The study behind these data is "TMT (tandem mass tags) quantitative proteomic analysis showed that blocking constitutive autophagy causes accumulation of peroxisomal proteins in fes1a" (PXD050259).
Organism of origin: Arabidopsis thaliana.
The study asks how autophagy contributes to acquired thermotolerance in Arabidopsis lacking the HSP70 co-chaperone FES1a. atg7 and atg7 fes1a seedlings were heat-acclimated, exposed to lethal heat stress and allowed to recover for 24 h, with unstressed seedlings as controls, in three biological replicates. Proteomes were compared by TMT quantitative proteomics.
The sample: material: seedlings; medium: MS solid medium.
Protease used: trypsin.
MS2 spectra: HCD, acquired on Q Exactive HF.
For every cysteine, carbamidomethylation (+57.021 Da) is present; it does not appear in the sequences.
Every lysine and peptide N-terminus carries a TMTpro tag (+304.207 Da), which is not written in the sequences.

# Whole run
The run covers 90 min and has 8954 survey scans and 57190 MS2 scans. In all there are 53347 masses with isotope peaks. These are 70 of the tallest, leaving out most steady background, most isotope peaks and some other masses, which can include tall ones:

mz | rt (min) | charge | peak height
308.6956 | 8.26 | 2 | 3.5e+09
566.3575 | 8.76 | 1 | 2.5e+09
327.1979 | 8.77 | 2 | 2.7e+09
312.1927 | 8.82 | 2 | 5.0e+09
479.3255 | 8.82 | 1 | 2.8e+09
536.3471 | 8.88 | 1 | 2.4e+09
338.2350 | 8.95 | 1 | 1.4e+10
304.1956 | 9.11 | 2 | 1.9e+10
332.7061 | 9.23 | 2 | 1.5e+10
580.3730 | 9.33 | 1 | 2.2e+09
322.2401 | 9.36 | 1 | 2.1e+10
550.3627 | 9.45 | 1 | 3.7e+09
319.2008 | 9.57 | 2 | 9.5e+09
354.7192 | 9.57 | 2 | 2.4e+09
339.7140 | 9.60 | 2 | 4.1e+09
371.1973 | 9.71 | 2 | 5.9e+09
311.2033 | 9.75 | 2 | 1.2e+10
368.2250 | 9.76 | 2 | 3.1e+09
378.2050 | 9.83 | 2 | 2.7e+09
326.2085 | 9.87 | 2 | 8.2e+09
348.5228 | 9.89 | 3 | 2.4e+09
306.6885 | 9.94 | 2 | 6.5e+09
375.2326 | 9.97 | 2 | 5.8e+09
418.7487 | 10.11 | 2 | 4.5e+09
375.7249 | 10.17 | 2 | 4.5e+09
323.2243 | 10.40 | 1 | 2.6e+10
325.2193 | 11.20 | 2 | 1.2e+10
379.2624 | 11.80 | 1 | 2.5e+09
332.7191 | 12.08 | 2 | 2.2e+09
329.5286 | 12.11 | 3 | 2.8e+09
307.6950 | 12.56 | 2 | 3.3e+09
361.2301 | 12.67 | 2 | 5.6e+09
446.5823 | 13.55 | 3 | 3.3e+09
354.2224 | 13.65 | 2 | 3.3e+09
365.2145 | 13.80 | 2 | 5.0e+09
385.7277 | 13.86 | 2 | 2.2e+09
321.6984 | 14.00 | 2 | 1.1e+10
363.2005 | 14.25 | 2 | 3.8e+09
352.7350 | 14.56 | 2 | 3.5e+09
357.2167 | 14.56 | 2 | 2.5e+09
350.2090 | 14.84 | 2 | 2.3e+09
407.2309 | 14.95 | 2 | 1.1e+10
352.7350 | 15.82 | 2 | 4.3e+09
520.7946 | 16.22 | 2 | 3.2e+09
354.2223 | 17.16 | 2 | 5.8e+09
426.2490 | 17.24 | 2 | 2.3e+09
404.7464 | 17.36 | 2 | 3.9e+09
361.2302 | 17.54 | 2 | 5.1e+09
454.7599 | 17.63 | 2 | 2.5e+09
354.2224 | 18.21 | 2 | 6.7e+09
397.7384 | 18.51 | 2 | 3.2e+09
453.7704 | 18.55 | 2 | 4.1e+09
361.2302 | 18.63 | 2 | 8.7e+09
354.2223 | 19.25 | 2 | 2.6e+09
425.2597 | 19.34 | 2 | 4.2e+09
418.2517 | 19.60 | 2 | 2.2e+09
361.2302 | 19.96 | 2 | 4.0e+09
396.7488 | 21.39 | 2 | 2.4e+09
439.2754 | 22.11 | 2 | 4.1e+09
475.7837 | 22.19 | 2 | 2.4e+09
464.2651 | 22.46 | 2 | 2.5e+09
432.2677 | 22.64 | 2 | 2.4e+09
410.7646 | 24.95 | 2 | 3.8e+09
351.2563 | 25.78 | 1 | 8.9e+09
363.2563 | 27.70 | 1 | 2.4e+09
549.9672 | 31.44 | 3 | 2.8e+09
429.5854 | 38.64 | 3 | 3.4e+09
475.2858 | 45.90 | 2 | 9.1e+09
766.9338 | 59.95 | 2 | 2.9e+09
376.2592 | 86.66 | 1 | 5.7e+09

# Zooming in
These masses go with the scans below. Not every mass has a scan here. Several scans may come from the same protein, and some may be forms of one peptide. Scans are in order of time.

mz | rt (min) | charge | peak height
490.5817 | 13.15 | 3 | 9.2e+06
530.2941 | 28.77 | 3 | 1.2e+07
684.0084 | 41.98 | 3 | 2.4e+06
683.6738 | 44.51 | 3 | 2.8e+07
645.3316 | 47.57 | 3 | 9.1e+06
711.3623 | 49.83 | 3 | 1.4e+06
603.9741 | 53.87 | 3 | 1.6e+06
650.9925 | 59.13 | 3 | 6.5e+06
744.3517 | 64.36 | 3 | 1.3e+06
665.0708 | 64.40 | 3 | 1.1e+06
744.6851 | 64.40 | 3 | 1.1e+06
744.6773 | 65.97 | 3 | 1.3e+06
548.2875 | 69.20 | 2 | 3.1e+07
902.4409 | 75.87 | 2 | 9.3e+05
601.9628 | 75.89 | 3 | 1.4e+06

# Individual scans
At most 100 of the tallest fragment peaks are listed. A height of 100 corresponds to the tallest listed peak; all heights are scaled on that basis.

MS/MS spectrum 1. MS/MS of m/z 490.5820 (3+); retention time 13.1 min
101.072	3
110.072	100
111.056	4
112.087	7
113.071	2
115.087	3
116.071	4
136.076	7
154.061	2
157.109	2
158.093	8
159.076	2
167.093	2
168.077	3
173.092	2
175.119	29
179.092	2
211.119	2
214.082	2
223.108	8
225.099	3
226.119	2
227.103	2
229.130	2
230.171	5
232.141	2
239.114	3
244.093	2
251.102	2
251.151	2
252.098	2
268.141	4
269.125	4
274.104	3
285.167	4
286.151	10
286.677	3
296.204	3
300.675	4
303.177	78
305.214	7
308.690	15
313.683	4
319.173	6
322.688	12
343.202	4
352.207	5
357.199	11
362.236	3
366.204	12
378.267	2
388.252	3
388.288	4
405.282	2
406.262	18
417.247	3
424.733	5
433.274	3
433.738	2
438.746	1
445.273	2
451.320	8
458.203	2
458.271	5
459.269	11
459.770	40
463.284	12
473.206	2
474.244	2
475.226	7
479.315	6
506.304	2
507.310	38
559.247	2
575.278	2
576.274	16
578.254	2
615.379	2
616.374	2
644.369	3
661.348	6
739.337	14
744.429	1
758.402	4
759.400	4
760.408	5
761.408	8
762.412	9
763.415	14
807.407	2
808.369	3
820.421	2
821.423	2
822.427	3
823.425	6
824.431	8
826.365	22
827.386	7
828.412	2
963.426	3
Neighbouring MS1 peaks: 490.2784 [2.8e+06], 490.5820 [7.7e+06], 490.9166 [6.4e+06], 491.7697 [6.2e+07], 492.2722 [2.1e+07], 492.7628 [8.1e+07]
Leading candidate: TTHSYTGDQR
Probability: 99%
Fragment matches: 101.072 Imm-Q, 110.072 Imm-H, 112.087 Imm-R-NH3, 136.076 Imm-Y, 157.109 y1-H2O, 158.093 y1-NH3, 159.076 int(TG), 175.119 y1, 211.119 int(TH-CO), 223.108 int(SY-CO), 225.099 int(HS), 239.114 int(TH), 244.093 int(DQ), 251.102 int(SY), 274.104 int(TGD), 285.167 y2-H2O, 286.151 y2-NH3, 303.177 y2, 305.214 whole tag, 313.683 b3-H2O²⁺, 322.688 b3²⁺, 357.199 b4-H2O²⁺, 366.204 b4²⁺, 378.267 a1, 406.262 b1, 458.203 y4-NH3, 475.226 y4, 479.315 a2, 507.310 b2, 559.247 y5-NH3, 575.278 b8-H2O²⁺, 576.274 y5, 616.374 a3, 644.369 b3, 739.337 y6, 826.365 y7, 963.426 y8

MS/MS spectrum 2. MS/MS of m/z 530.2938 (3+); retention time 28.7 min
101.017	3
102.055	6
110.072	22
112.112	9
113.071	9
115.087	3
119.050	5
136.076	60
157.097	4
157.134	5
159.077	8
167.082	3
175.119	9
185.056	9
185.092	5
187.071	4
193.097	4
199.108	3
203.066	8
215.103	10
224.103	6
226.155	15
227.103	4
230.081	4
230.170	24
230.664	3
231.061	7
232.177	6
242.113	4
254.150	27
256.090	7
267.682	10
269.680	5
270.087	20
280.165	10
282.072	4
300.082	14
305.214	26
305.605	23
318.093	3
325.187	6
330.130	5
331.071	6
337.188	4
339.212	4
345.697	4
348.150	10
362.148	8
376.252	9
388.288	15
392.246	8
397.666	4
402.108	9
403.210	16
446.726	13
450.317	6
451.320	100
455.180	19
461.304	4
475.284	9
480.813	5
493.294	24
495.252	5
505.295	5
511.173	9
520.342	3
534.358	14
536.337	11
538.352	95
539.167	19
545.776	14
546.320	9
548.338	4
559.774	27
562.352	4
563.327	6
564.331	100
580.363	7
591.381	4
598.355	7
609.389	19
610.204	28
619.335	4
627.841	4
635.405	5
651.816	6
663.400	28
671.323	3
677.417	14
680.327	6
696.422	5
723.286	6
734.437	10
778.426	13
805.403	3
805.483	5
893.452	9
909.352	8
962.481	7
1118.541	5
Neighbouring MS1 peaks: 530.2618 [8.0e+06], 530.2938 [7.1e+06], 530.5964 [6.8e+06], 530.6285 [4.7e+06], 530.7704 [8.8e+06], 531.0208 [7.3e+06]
Leading candidate: STAVDDSASK
Probability: 99%
Fragment matches: 269.680 y2²⁺, 300.082 int(DDS-H2O), 305.214 whole tag, 318.093 int(DDS), 330.130 int(VDD), 392.246 b1, 451.320 y1, 475.284 b2-H2O, 493.294 b2, 520.342 y2-H2O, 536.337 a3, 538.352 y2, 546.320 b3-H2O, 564.331 b3, 591.381 y3-H2O, 609.389 y3, 635.405 a4, 663.400 b4, 696.422 y4, 778.426 b5, 893.452 b6, 962.481 b7-H2O

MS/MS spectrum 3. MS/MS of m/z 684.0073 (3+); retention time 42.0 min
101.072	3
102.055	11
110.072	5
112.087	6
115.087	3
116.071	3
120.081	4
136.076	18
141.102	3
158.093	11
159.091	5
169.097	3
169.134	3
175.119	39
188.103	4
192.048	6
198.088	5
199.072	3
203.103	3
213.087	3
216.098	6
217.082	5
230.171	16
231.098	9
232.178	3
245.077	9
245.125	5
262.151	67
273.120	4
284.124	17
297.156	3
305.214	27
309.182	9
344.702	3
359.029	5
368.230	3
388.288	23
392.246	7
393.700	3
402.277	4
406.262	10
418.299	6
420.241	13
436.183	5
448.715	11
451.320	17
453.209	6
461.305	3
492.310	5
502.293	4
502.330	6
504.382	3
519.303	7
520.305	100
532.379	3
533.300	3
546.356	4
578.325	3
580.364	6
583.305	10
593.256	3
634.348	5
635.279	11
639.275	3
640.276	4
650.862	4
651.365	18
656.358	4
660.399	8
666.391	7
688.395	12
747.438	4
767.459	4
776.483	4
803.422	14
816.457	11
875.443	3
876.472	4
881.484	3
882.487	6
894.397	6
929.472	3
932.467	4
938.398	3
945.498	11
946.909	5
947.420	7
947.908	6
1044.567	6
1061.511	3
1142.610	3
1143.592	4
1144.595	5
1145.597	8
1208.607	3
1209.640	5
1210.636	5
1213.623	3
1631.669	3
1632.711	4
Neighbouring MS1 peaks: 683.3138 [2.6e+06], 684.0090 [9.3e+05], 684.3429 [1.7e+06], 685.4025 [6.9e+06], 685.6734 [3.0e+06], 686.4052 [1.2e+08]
Leading candidate: TNPADEECKVYD picked at isotope +1
Probability: 99%
Fragment matches: 102.055 Imm-E, 136.076 Imm-Y, 284.124 int(PAD), 305.214 whole tag, 406.262 b1, 492.310 a2, 502.293 b2-H2O, 520.305 b2, 660.399 a4, 688.395 b4, 803.422 b5, 932.467 b6, 1061.511 b7

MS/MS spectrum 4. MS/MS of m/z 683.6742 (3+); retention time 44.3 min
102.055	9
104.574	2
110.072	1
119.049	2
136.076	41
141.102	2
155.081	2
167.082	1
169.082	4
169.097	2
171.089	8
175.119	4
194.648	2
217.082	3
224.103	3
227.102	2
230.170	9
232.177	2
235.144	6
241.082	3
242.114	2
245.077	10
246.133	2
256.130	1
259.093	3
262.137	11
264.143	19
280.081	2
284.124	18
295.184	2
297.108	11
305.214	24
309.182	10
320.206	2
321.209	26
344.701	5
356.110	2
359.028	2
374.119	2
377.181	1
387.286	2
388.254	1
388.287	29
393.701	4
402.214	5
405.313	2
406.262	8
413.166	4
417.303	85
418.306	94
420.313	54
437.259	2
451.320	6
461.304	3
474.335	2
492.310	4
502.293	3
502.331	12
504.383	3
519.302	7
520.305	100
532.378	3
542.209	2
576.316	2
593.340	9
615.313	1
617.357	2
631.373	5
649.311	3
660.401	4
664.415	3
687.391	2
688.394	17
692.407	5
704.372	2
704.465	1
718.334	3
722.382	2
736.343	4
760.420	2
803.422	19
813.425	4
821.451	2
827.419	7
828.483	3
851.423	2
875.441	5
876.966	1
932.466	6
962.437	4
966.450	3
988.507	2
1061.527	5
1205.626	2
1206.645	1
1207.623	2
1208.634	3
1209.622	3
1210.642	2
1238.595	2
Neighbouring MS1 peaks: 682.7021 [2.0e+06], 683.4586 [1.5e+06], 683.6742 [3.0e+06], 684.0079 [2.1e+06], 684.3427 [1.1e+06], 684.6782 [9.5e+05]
Leading candidate: TNPADEECKVYD
Probability: 99%
Fragment matches: 102.055 Imm-E, 136.076 Imm-Y, 284.124 int(PAD), 297.108 y2, 305.214 whole tag, 356.110 int(DEE-H2O), 374.119 int(DEE), 406.262 b1, 413.166 int(PADE), 492.310 a2, 502.293 b2-H2O, 520.305 b2, 542.209 int(PADEE), 617.357 b3, 660.401 a4, 688.394 b4, 692.407 int(CKV), 704.372 int(ECK-H2O), 722.382 int(ECK), 803.422 b5, 821.451 int(ECKV), 827.419 b9²⁺, 828.483 y4, 851.423 int(EECK), 876.966 b10²⁺, 932.466 b6, 988.507 y5

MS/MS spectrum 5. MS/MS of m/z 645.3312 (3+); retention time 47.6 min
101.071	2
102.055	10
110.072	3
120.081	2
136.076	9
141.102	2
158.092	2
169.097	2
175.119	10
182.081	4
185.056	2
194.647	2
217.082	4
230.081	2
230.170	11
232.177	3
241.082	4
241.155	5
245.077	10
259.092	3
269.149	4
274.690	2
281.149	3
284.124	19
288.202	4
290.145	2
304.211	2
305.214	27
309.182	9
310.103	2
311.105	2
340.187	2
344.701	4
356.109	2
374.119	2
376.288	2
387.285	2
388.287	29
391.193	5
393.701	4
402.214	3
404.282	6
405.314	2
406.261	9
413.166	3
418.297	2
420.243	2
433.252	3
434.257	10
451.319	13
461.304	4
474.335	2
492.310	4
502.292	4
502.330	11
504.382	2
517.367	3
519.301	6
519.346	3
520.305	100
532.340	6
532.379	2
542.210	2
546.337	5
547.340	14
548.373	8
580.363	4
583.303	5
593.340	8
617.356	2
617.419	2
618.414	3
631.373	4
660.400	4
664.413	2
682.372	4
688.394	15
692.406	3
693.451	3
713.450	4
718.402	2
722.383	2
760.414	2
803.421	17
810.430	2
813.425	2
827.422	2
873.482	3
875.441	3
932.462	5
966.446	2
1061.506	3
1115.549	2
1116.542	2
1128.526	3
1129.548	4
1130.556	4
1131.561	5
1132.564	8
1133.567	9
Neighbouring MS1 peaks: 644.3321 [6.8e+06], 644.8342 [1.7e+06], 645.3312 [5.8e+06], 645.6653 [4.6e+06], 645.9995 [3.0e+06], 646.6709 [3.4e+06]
Compared with scan 4, this peptide measures about 115.03 Da lighter. Shared peaks include scan 4's b1, b2, b3, b4, b5, b6 and b9²⁺. Shifted by that mass: that scan's y2 to 182.081 (y1 here), y4 to 713.450 (y3 here), y5 to 873.482 (y4 here).
Leading candidate: TNPADEECKVY
Probability: 99%
Fragment matches: 102.055 Imm-E, 136.076 Imm-Y, 182.081 y1, 281.149 y2, 284.124 int(PAD), 305.214 whole tag, 356.109 int(DEE-H2O), 374.119 int(DEE), 406.261 b1, 413.166 int(PADE), 492.310 a2, 502.292 b2-H2O, 520.305 b2, 542.210 int(PADEE), 617.356 b3, 660.400 a4, 688.394 b4, 692.406 int(CKV), 713.450 y3, 722.383 int(ECK), 803.421 b5, 827.422 b9²⁺, 873.482 y4, 932.462 b6, 1061.506 b7, 1131.561 y6

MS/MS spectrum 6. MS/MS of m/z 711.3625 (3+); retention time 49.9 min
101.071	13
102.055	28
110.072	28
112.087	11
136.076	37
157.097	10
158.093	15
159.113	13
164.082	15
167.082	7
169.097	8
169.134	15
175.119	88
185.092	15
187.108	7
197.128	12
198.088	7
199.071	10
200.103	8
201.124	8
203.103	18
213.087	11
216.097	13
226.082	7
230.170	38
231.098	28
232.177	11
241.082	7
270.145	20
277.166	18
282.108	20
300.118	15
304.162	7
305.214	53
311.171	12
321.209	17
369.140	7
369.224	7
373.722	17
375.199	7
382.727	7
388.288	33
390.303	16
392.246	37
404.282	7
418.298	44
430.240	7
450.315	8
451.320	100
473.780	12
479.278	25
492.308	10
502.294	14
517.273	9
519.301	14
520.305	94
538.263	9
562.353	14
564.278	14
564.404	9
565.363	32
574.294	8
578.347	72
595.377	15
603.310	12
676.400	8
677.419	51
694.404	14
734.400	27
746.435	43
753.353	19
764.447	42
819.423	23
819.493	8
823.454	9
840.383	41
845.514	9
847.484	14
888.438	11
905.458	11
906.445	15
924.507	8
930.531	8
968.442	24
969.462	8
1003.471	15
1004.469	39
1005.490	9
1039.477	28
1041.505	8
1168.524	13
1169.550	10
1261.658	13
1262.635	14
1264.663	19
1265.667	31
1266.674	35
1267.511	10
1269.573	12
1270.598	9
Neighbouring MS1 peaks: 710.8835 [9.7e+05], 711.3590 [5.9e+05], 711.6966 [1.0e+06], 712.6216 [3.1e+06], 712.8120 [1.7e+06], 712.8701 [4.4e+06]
Leading candidate: SSVVSVTEAQSSQYAER
Probability: 99%
Fragment matches: 101.071 Imm-Q, 102.055 Imm-E, 112.087 Imm-R-NH3, 136.076 Imm-Y, 158.093 y1-NH3, 175.119 y1, 304.162 y2, 305.214 whole tag, 375.199 y3, 392.246 b1, 479.278 b2, 538.263 y4, 578.347 b3, 677.419 b4, 746.435 b5-H2O, 753.353 y6, 764.447 b5, 840.383 y7, 968.442 y8, 1039.477 y9, 1168.524 y10, 1269.573 y11

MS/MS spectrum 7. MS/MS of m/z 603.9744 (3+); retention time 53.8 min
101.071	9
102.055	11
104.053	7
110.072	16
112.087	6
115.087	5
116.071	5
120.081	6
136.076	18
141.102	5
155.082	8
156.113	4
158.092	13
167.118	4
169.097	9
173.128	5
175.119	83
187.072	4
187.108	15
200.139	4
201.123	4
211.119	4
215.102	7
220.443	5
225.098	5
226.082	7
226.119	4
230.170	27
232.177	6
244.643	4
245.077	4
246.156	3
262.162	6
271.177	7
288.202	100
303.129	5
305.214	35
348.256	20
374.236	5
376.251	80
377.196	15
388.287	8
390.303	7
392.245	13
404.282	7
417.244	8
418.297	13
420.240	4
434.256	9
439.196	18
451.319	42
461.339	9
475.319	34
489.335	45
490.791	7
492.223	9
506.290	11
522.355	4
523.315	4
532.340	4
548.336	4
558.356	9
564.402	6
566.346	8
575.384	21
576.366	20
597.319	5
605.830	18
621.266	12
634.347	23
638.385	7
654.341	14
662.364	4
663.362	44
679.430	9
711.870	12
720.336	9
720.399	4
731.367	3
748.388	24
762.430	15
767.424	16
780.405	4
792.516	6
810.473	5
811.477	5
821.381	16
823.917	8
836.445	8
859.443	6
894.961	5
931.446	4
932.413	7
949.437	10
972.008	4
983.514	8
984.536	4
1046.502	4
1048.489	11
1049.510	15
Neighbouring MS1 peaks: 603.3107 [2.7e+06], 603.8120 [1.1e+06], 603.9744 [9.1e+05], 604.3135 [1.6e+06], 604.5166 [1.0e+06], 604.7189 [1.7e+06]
Leading candidate: SNQNIQTVEDMAR
Probability: 99%
Fragment matches: 101.071 Imm-Q, 102.055 Imm-E, 104.053 Imm-M, 112.087 Imm-R-NH3, 158.092 y1-NH3, 175.119 y1, 246.156 y2, 305.214 whole tag, 377.196 y3, 392.245 b1, 492.223 y4, 506.290 b2, 621.266 y5, 634.347 b3, 720.336 y6, 720.399 a4, 731.367 b4-NH3, 748.388 b4, 821.381 y7, 932.413 y8-NH3, 949.437 y8

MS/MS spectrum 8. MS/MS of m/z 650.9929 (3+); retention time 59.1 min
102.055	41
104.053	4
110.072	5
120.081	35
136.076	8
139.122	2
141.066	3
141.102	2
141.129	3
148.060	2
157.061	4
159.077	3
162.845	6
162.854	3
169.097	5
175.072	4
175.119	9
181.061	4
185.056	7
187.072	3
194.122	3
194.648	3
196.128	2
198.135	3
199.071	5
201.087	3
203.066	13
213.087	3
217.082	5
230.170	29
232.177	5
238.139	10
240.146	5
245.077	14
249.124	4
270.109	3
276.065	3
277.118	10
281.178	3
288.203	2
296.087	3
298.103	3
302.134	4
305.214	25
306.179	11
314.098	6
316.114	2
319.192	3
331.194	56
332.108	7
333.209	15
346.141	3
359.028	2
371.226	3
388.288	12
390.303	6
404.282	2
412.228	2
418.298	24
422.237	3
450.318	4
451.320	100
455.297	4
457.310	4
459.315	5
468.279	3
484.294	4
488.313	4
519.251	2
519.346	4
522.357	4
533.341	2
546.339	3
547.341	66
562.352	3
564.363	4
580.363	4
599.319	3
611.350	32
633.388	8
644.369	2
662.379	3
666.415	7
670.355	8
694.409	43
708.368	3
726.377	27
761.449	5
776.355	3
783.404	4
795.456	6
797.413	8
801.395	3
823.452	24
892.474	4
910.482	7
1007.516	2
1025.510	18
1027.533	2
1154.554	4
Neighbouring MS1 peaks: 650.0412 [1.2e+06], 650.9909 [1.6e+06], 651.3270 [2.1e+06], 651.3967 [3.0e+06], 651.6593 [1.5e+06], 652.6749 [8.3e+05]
Leading candidate: LEFESDEADCK
Probability: 99%
Fragment matches: 102.055 Imm-E, 120.081 Imm-F, 159.077 int(AD-CO), 175.072 int(SD-CO), 185.056 int(SD-H2O), 187.072 int(AD), 199.071 int(ES-H2O), 201.087 int(EA), 203.066 int(SD), 217.082 int(ES), 245.077 int(DE), 249.124 int(EF-CO), 276.065 int(DC), 277.118 int(EF), 298.103 int(DEA-H2O), 305.214 whole tag, 306.179 y2²⁺, 314.098 int(ESD-H2O), 316.114 int(DEA), 332.108 int(ESD), 390.303 a1, 418.298 b1, 451.320 y1, 519.346 a2, 547.341 b2, 611.350 y2, 666.415 a3, 694.409 b3, 708.368 y3-H2O, 726.377 y3, 795.456 a4, 797.413 y4, 823.452 b4, 892.474 b5-H2O, 910.482 b5, 1025.510 b6, 1154.554 b7

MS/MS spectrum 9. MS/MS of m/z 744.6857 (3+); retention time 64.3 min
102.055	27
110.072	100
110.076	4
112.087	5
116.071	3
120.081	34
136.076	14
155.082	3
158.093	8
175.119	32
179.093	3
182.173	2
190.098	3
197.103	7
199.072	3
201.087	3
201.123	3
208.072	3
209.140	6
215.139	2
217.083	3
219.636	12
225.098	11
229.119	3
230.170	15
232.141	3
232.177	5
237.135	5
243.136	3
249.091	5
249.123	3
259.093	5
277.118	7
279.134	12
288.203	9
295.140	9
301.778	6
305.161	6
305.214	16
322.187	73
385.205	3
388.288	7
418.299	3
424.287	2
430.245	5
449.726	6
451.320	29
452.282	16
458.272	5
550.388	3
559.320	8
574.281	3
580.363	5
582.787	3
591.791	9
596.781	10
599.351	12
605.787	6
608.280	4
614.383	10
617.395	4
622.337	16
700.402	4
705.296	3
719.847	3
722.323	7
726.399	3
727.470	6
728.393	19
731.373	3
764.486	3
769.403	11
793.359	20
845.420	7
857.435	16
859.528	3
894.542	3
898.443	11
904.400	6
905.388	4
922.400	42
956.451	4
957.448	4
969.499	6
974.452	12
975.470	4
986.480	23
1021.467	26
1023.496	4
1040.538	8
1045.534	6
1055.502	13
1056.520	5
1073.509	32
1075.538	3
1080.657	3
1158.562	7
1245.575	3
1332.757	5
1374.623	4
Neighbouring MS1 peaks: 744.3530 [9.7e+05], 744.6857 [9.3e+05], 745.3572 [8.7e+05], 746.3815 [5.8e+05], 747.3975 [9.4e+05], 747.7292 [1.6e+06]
Leading candidate: FFEEESHVEANGNDFR picked at isotope +1
Probability: 99%
Fragment matches: 102.055 Imm-E, 110.072 Imm-H, 112.087 Imm-R-NH3, 120.081 Imm-F, 158.093 y1-NH3, 175.119 y1, 197.103 int(SH-CO), 199.072 int(ES-H2O), 201.087 int(EA), 201.123 int(VE-CO), 209.140 int(HV-CO), 217.083 int(ES), 225.098 int(SH), 229.119 int(VE), 237.135 int(HV), 249.123 int(FE-CO), 259.093 int(EE), 277.118 int(FE), 305.161 y2-NH3, 305.214 whole tag, 322.187 y2, 424.287 a1, 452.282 b1, 596.781 b7-H2O²⁺, 599.351 b2, 605.787 b7²⁺, 608.280 y5, 700.402 a3, 705.296 y6-NH3, 719.847 b9²⁺, 722.323 y6, 728.393 b3, 793.359 y7, 857.435 b4, 904.400 y8-H2O, 922.400 y8, 986.480 b5, 1021.467 y9, 1055.502 b6-H2O, 1073.509 b6

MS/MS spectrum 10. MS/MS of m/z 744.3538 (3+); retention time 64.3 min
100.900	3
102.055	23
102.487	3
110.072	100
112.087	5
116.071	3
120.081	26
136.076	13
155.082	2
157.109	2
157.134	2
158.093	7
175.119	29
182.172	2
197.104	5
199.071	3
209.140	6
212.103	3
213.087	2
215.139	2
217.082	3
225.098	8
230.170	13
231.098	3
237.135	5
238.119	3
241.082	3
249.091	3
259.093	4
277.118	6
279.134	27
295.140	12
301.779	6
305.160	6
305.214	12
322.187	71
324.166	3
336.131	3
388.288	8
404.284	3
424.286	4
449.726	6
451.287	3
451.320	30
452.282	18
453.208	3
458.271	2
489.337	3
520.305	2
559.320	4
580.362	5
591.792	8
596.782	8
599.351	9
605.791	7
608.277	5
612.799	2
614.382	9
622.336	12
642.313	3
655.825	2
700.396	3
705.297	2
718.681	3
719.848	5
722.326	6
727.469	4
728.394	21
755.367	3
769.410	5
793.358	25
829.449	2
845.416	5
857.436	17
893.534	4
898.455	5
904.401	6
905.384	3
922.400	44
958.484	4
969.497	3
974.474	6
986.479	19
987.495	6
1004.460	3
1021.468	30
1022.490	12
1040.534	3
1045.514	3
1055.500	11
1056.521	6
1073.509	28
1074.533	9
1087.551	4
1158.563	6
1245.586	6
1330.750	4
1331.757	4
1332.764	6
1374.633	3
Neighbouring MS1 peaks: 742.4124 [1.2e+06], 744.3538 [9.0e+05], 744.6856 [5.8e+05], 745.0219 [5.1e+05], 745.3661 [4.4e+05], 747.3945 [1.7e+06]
Leading candidate: FFEEESHVEANGNDFR
Probability: 90%
Fragment matches: 102.055 Imm-E, 110.072 Imm-H, 112.087 Imm-R-NH3, 120.081 Imm-F, 157.109 y1-H2O, 158.093 y1-NH3, 175.119 y1, 197.104 int(SH-CO), 199.071 int(ES-H2O), 209.140 int(HV-CO), 217.082 int(ES), 225.098 int(SH), 231.098 int(EE-CO), 237.135 int(HV), 241.082 int(EE-H2O), 259.093 int(EE), 277.118 int(FE), 305.160 y2-NH3, 305.214 whole tag, 322.187 y2, 324.166 int(SHV), 424.286 a1, 452.282 b1, 453.208 int(ESHV), 596.782 b7-H2O²⁺, 599.351 b2, 605.791 b7²⁺, 608.277 y5, 700.396 a3, 705.297 y6-NH3, 719.848 b9²⁺, 722.326 y6, 728.394 b3, 755.367 b10²⁺, 793.358 y7, 857.436 b4, 922.400 y8, 958.484 a5, 986.479 b5, 1021.468 y9, 1045.514 a6, 1055.500 b6-H2O, 1073.509 b6

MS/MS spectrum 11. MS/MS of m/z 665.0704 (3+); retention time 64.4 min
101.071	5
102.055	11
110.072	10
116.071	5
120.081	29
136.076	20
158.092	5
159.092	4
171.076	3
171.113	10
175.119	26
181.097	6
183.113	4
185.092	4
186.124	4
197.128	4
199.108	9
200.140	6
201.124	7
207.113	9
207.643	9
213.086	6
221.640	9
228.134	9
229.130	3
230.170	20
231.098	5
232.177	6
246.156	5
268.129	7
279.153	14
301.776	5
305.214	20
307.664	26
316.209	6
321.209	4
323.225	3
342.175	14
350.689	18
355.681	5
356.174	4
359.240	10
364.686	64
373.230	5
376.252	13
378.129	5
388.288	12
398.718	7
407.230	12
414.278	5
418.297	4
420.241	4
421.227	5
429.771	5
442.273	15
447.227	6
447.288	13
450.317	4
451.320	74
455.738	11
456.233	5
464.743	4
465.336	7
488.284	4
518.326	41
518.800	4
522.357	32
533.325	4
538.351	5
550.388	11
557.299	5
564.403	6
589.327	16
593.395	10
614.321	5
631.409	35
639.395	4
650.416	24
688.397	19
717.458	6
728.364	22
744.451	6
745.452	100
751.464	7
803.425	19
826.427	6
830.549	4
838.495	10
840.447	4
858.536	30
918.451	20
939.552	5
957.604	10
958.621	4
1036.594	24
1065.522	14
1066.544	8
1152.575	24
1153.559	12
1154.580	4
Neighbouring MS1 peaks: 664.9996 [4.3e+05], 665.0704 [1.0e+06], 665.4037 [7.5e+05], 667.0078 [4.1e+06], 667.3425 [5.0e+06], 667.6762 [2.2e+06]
Leading candidate: AAALNIVPTSTGAAK
Probability: 99%
Fragment matches: 305.214 whole tag, 376.252 b1, 447.288 b2, 451.320 y1, 518.326 b3, 518.800 y8²⁺, 522.357 y2, 593.395 y3, 631.409 b4, 650.416 y4, 717.458 a5, 745.452 b5, 751.464 y5, 838.495 y6, 858.536 b6, 957.604 b7, 1036.594 y8

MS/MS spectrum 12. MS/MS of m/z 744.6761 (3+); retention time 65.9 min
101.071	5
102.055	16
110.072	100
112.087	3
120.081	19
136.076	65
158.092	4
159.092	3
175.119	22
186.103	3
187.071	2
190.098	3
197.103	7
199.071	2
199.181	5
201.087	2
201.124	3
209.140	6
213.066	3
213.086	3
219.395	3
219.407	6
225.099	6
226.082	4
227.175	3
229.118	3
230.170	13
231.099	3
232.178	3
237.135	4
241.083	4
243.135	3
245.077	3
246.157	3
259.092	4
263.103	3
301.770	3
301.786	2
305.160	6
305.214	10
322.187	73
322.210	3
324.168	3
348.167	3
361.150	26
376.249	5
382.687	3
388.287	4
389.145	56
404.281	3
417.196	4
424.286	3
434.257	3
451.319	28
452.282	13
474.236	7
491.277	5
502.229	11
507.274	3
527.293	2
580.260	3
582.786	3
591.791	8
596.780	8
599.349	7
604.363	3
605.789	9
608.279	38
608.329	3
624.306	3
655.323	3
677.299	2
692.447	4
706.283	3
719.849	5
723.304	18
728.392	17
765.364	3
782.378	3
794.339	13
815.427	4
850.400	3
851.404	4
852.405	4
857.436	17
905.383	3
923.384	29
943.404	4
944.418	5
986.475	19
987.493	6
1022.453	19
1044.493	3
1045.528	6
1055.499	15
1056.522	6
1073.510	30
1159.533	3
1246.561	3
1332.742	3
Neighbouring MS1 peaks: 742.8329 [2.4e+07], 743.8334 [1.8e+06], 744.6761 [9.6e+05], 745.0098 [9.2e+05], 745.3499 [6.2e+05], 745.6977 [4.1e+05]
Against scan 10, this peptide measures about 0.97 Da heavier. Recurring here: that scan's b4, b5, b6, b7²⁺, b9²⁺, y1, y2 and y5. Shifted by that mass: that scan's y6 to 723.304, y7 to 794.339, y8 to 923.384, y9 to 1022.453.
Leading candidate: FFEEESHVEAN(deam)GNDFR
Probability: 99%
Fragment matches: 102.055 Imm-E, 110.072 Imm-H, 112.087 Imm-R-NH3, 120.081 Imm-F, 158.092 y1-NH3, 175.119 y1, 187.071 int(AN(deam)), 197.103 int(SH-CO), 201.087 int(EA), 201.124 int(VE-CO), 209.140 int(HV-CO), 225.099 int(SH), 229.118 int(VE), 231.099 int(EE-CO), 237.135 int(HV), 241.083 int(EE-H2O), 259.092 int(EE), 263.103 int(DF), 305.160 y2-NH3, 305.214 whole tag, 322.187 y2, 324.168 int(SHV), 424.286 a1, 452.282 b1, 580.260 y10²⁺, 596.780 b7-H2O²⁺, 599.349 b2, 605.789 b7²⁺, 608.279 y5, 655.323 b8²⁺, 706.283 y6-NH3, 719.849 b9²⁺, 723.304 y6, 728.392 b3, 794.339 y7, 857.436 b4, 905.383 y8-H2O, 923.384 y8, 986.475 b5, 1022.453 y9, 1055.499 b6-H2O, 1073.510 b6

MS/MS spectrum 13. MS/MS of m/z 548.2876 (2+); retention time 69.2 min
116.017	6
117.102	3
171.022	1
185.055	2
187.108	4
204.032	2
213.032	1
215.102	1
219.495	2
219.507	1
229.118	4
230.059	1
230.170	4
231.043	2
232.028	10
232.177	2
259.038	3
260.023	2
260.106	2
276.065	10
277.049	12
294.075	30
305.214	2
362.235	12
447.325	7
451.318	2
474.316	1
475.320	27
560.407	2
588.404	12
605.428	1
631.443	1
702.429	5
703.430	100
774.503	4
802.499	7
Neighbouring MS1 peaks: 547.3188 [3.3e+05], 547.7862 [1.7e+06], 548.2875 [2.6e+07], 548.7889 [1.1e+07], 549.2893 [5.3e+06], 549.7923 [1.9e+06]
Leading candidate: GILDVCD
Probability: 95%
Fragment matches: 187.108 int(DV-CO), 215.102 int(DV), 229.118 int(LD), 260.106 int(VC), 276.065 y2-H2O, 294.075 y2, 305.214 whole tag, 362.235 b1, 447.325 a2, 475.320 b2, 560.407 a3, 588.404 b3, 703.430 b4, 774.503 a5, 802.499 b5

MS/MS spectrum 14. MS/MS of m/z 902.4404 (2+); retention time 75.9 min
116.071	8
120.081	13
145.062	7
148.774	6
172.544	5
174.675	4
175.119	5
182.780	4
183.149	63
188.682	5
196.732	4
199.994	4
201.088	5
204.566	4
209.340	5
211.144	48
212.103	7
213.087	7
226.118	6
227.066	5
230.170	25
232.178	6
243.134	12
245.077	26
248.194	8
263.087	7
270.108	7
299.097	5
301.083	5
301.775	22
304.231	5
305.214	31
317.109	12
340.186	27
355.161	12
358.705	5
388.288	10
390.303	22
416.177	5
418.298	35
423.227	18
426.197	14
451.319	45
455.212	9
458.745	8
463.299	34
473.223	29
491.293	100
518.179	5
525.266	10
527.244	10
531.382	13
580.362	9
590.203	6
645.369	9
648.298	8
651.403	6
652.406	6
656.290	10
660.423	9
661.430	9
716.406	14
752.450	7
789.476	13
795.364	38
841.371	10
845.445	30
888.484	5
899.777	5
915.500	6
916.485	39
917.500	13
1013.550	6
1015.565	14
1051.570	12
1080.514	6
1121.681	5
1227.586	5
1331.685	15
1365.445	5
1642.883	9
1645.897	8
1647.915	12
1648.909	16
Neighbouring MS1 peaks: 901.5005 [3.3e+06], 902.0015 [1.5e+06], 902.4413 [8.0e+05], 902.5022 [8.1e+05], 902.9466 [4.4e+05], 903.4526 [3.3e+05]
Leading candidate: WPGAEAVGSGDPLED
Probability: 99%
Fragment matches: 226.118 int(PGA), 245.077 y2-H2O, 263.087 y2, 270.108 int(GDP), 305.214 whole tag, 317.109 int(GSGD), 340.186 int(PLE), 355.161 int(PGAE), 426.197 int(PGAEA), 455.212 y4-H2O, 463.299 a1, 473.223 y4, 491.293 b1, 525.266 int(PGAEAV), 645.369 b3, 716.406 b4, 845.445 b5, 888.484 a6, 916.485 b6, 1015.565 b7

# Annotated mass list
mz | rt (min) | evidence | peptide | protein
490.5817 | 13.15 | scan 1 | TTHSYTGDQR | GAPB (or a close relative)
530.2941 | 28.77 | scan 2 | STAVDDSASK | hypothetical protein (A0A178UH81)
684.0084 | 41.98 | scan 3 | TNPADEECKVYD picked at isotope +1 | GAPB
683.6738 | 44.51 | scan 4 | TNPADEECKVYD | GAPB
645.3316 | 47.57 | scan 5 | TNPADEECKVY | GAPB
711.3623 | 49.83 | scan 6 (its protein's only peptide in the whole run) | SSVVSVTEAQSSQYAER | HAC1 (rests on one peptide)
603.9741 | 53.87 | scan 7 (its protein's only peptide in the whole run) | SNQNIQTVEDMAR | VPS45 (rests on one peptide)
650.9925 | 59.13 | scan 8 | LEFESDEADCK | hypothetical protein (A0A178UH81)
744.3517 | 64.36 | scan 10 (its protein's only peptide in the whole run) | FFEEESHVEANGNDFR | CYP73A5 (rests on one peptide)
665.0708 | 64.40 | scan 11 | AAALNIVPTSTGAAK | GAPB (or a close relative)
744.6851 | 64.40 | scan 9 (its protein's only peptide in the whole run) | FFEEESHVEANGNDFR picked at isotope +1 | CYP73A5 (rests on one peptide)
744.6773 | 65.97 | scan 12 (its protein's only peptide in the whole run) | FFEEESHVEAN(deam)GNDFR | CYP73A5 (rests on one peptide)
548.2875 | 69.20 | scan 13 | GILDVCD | GAPB (or a close relative)
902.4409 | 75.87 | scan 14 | WPGAEAVGSGDPLED | GAPB
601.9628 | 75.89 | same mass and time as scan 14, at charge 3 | WPGAEAVGSGDPLED | GAPB

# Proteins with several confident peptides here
- Scans 1, 3, 4, 5, 11, 13 and 14: 6 peptides of Glyceraldehyde-3-phosphate dehydrogenase GAPB, chloroplastic (GAPB, P25857). These scans cover residues 260-269, 283-297, 355-361, 418-432 and 436-447 of its 447 residues. 3 of the peptides could also come from a close relative.
- Scans 2 and 8: 2 peptides of hypothetical protein (At5g39590, A0A178UH81). These scans cover residues 139-149 and 267-276 of its 542 residues.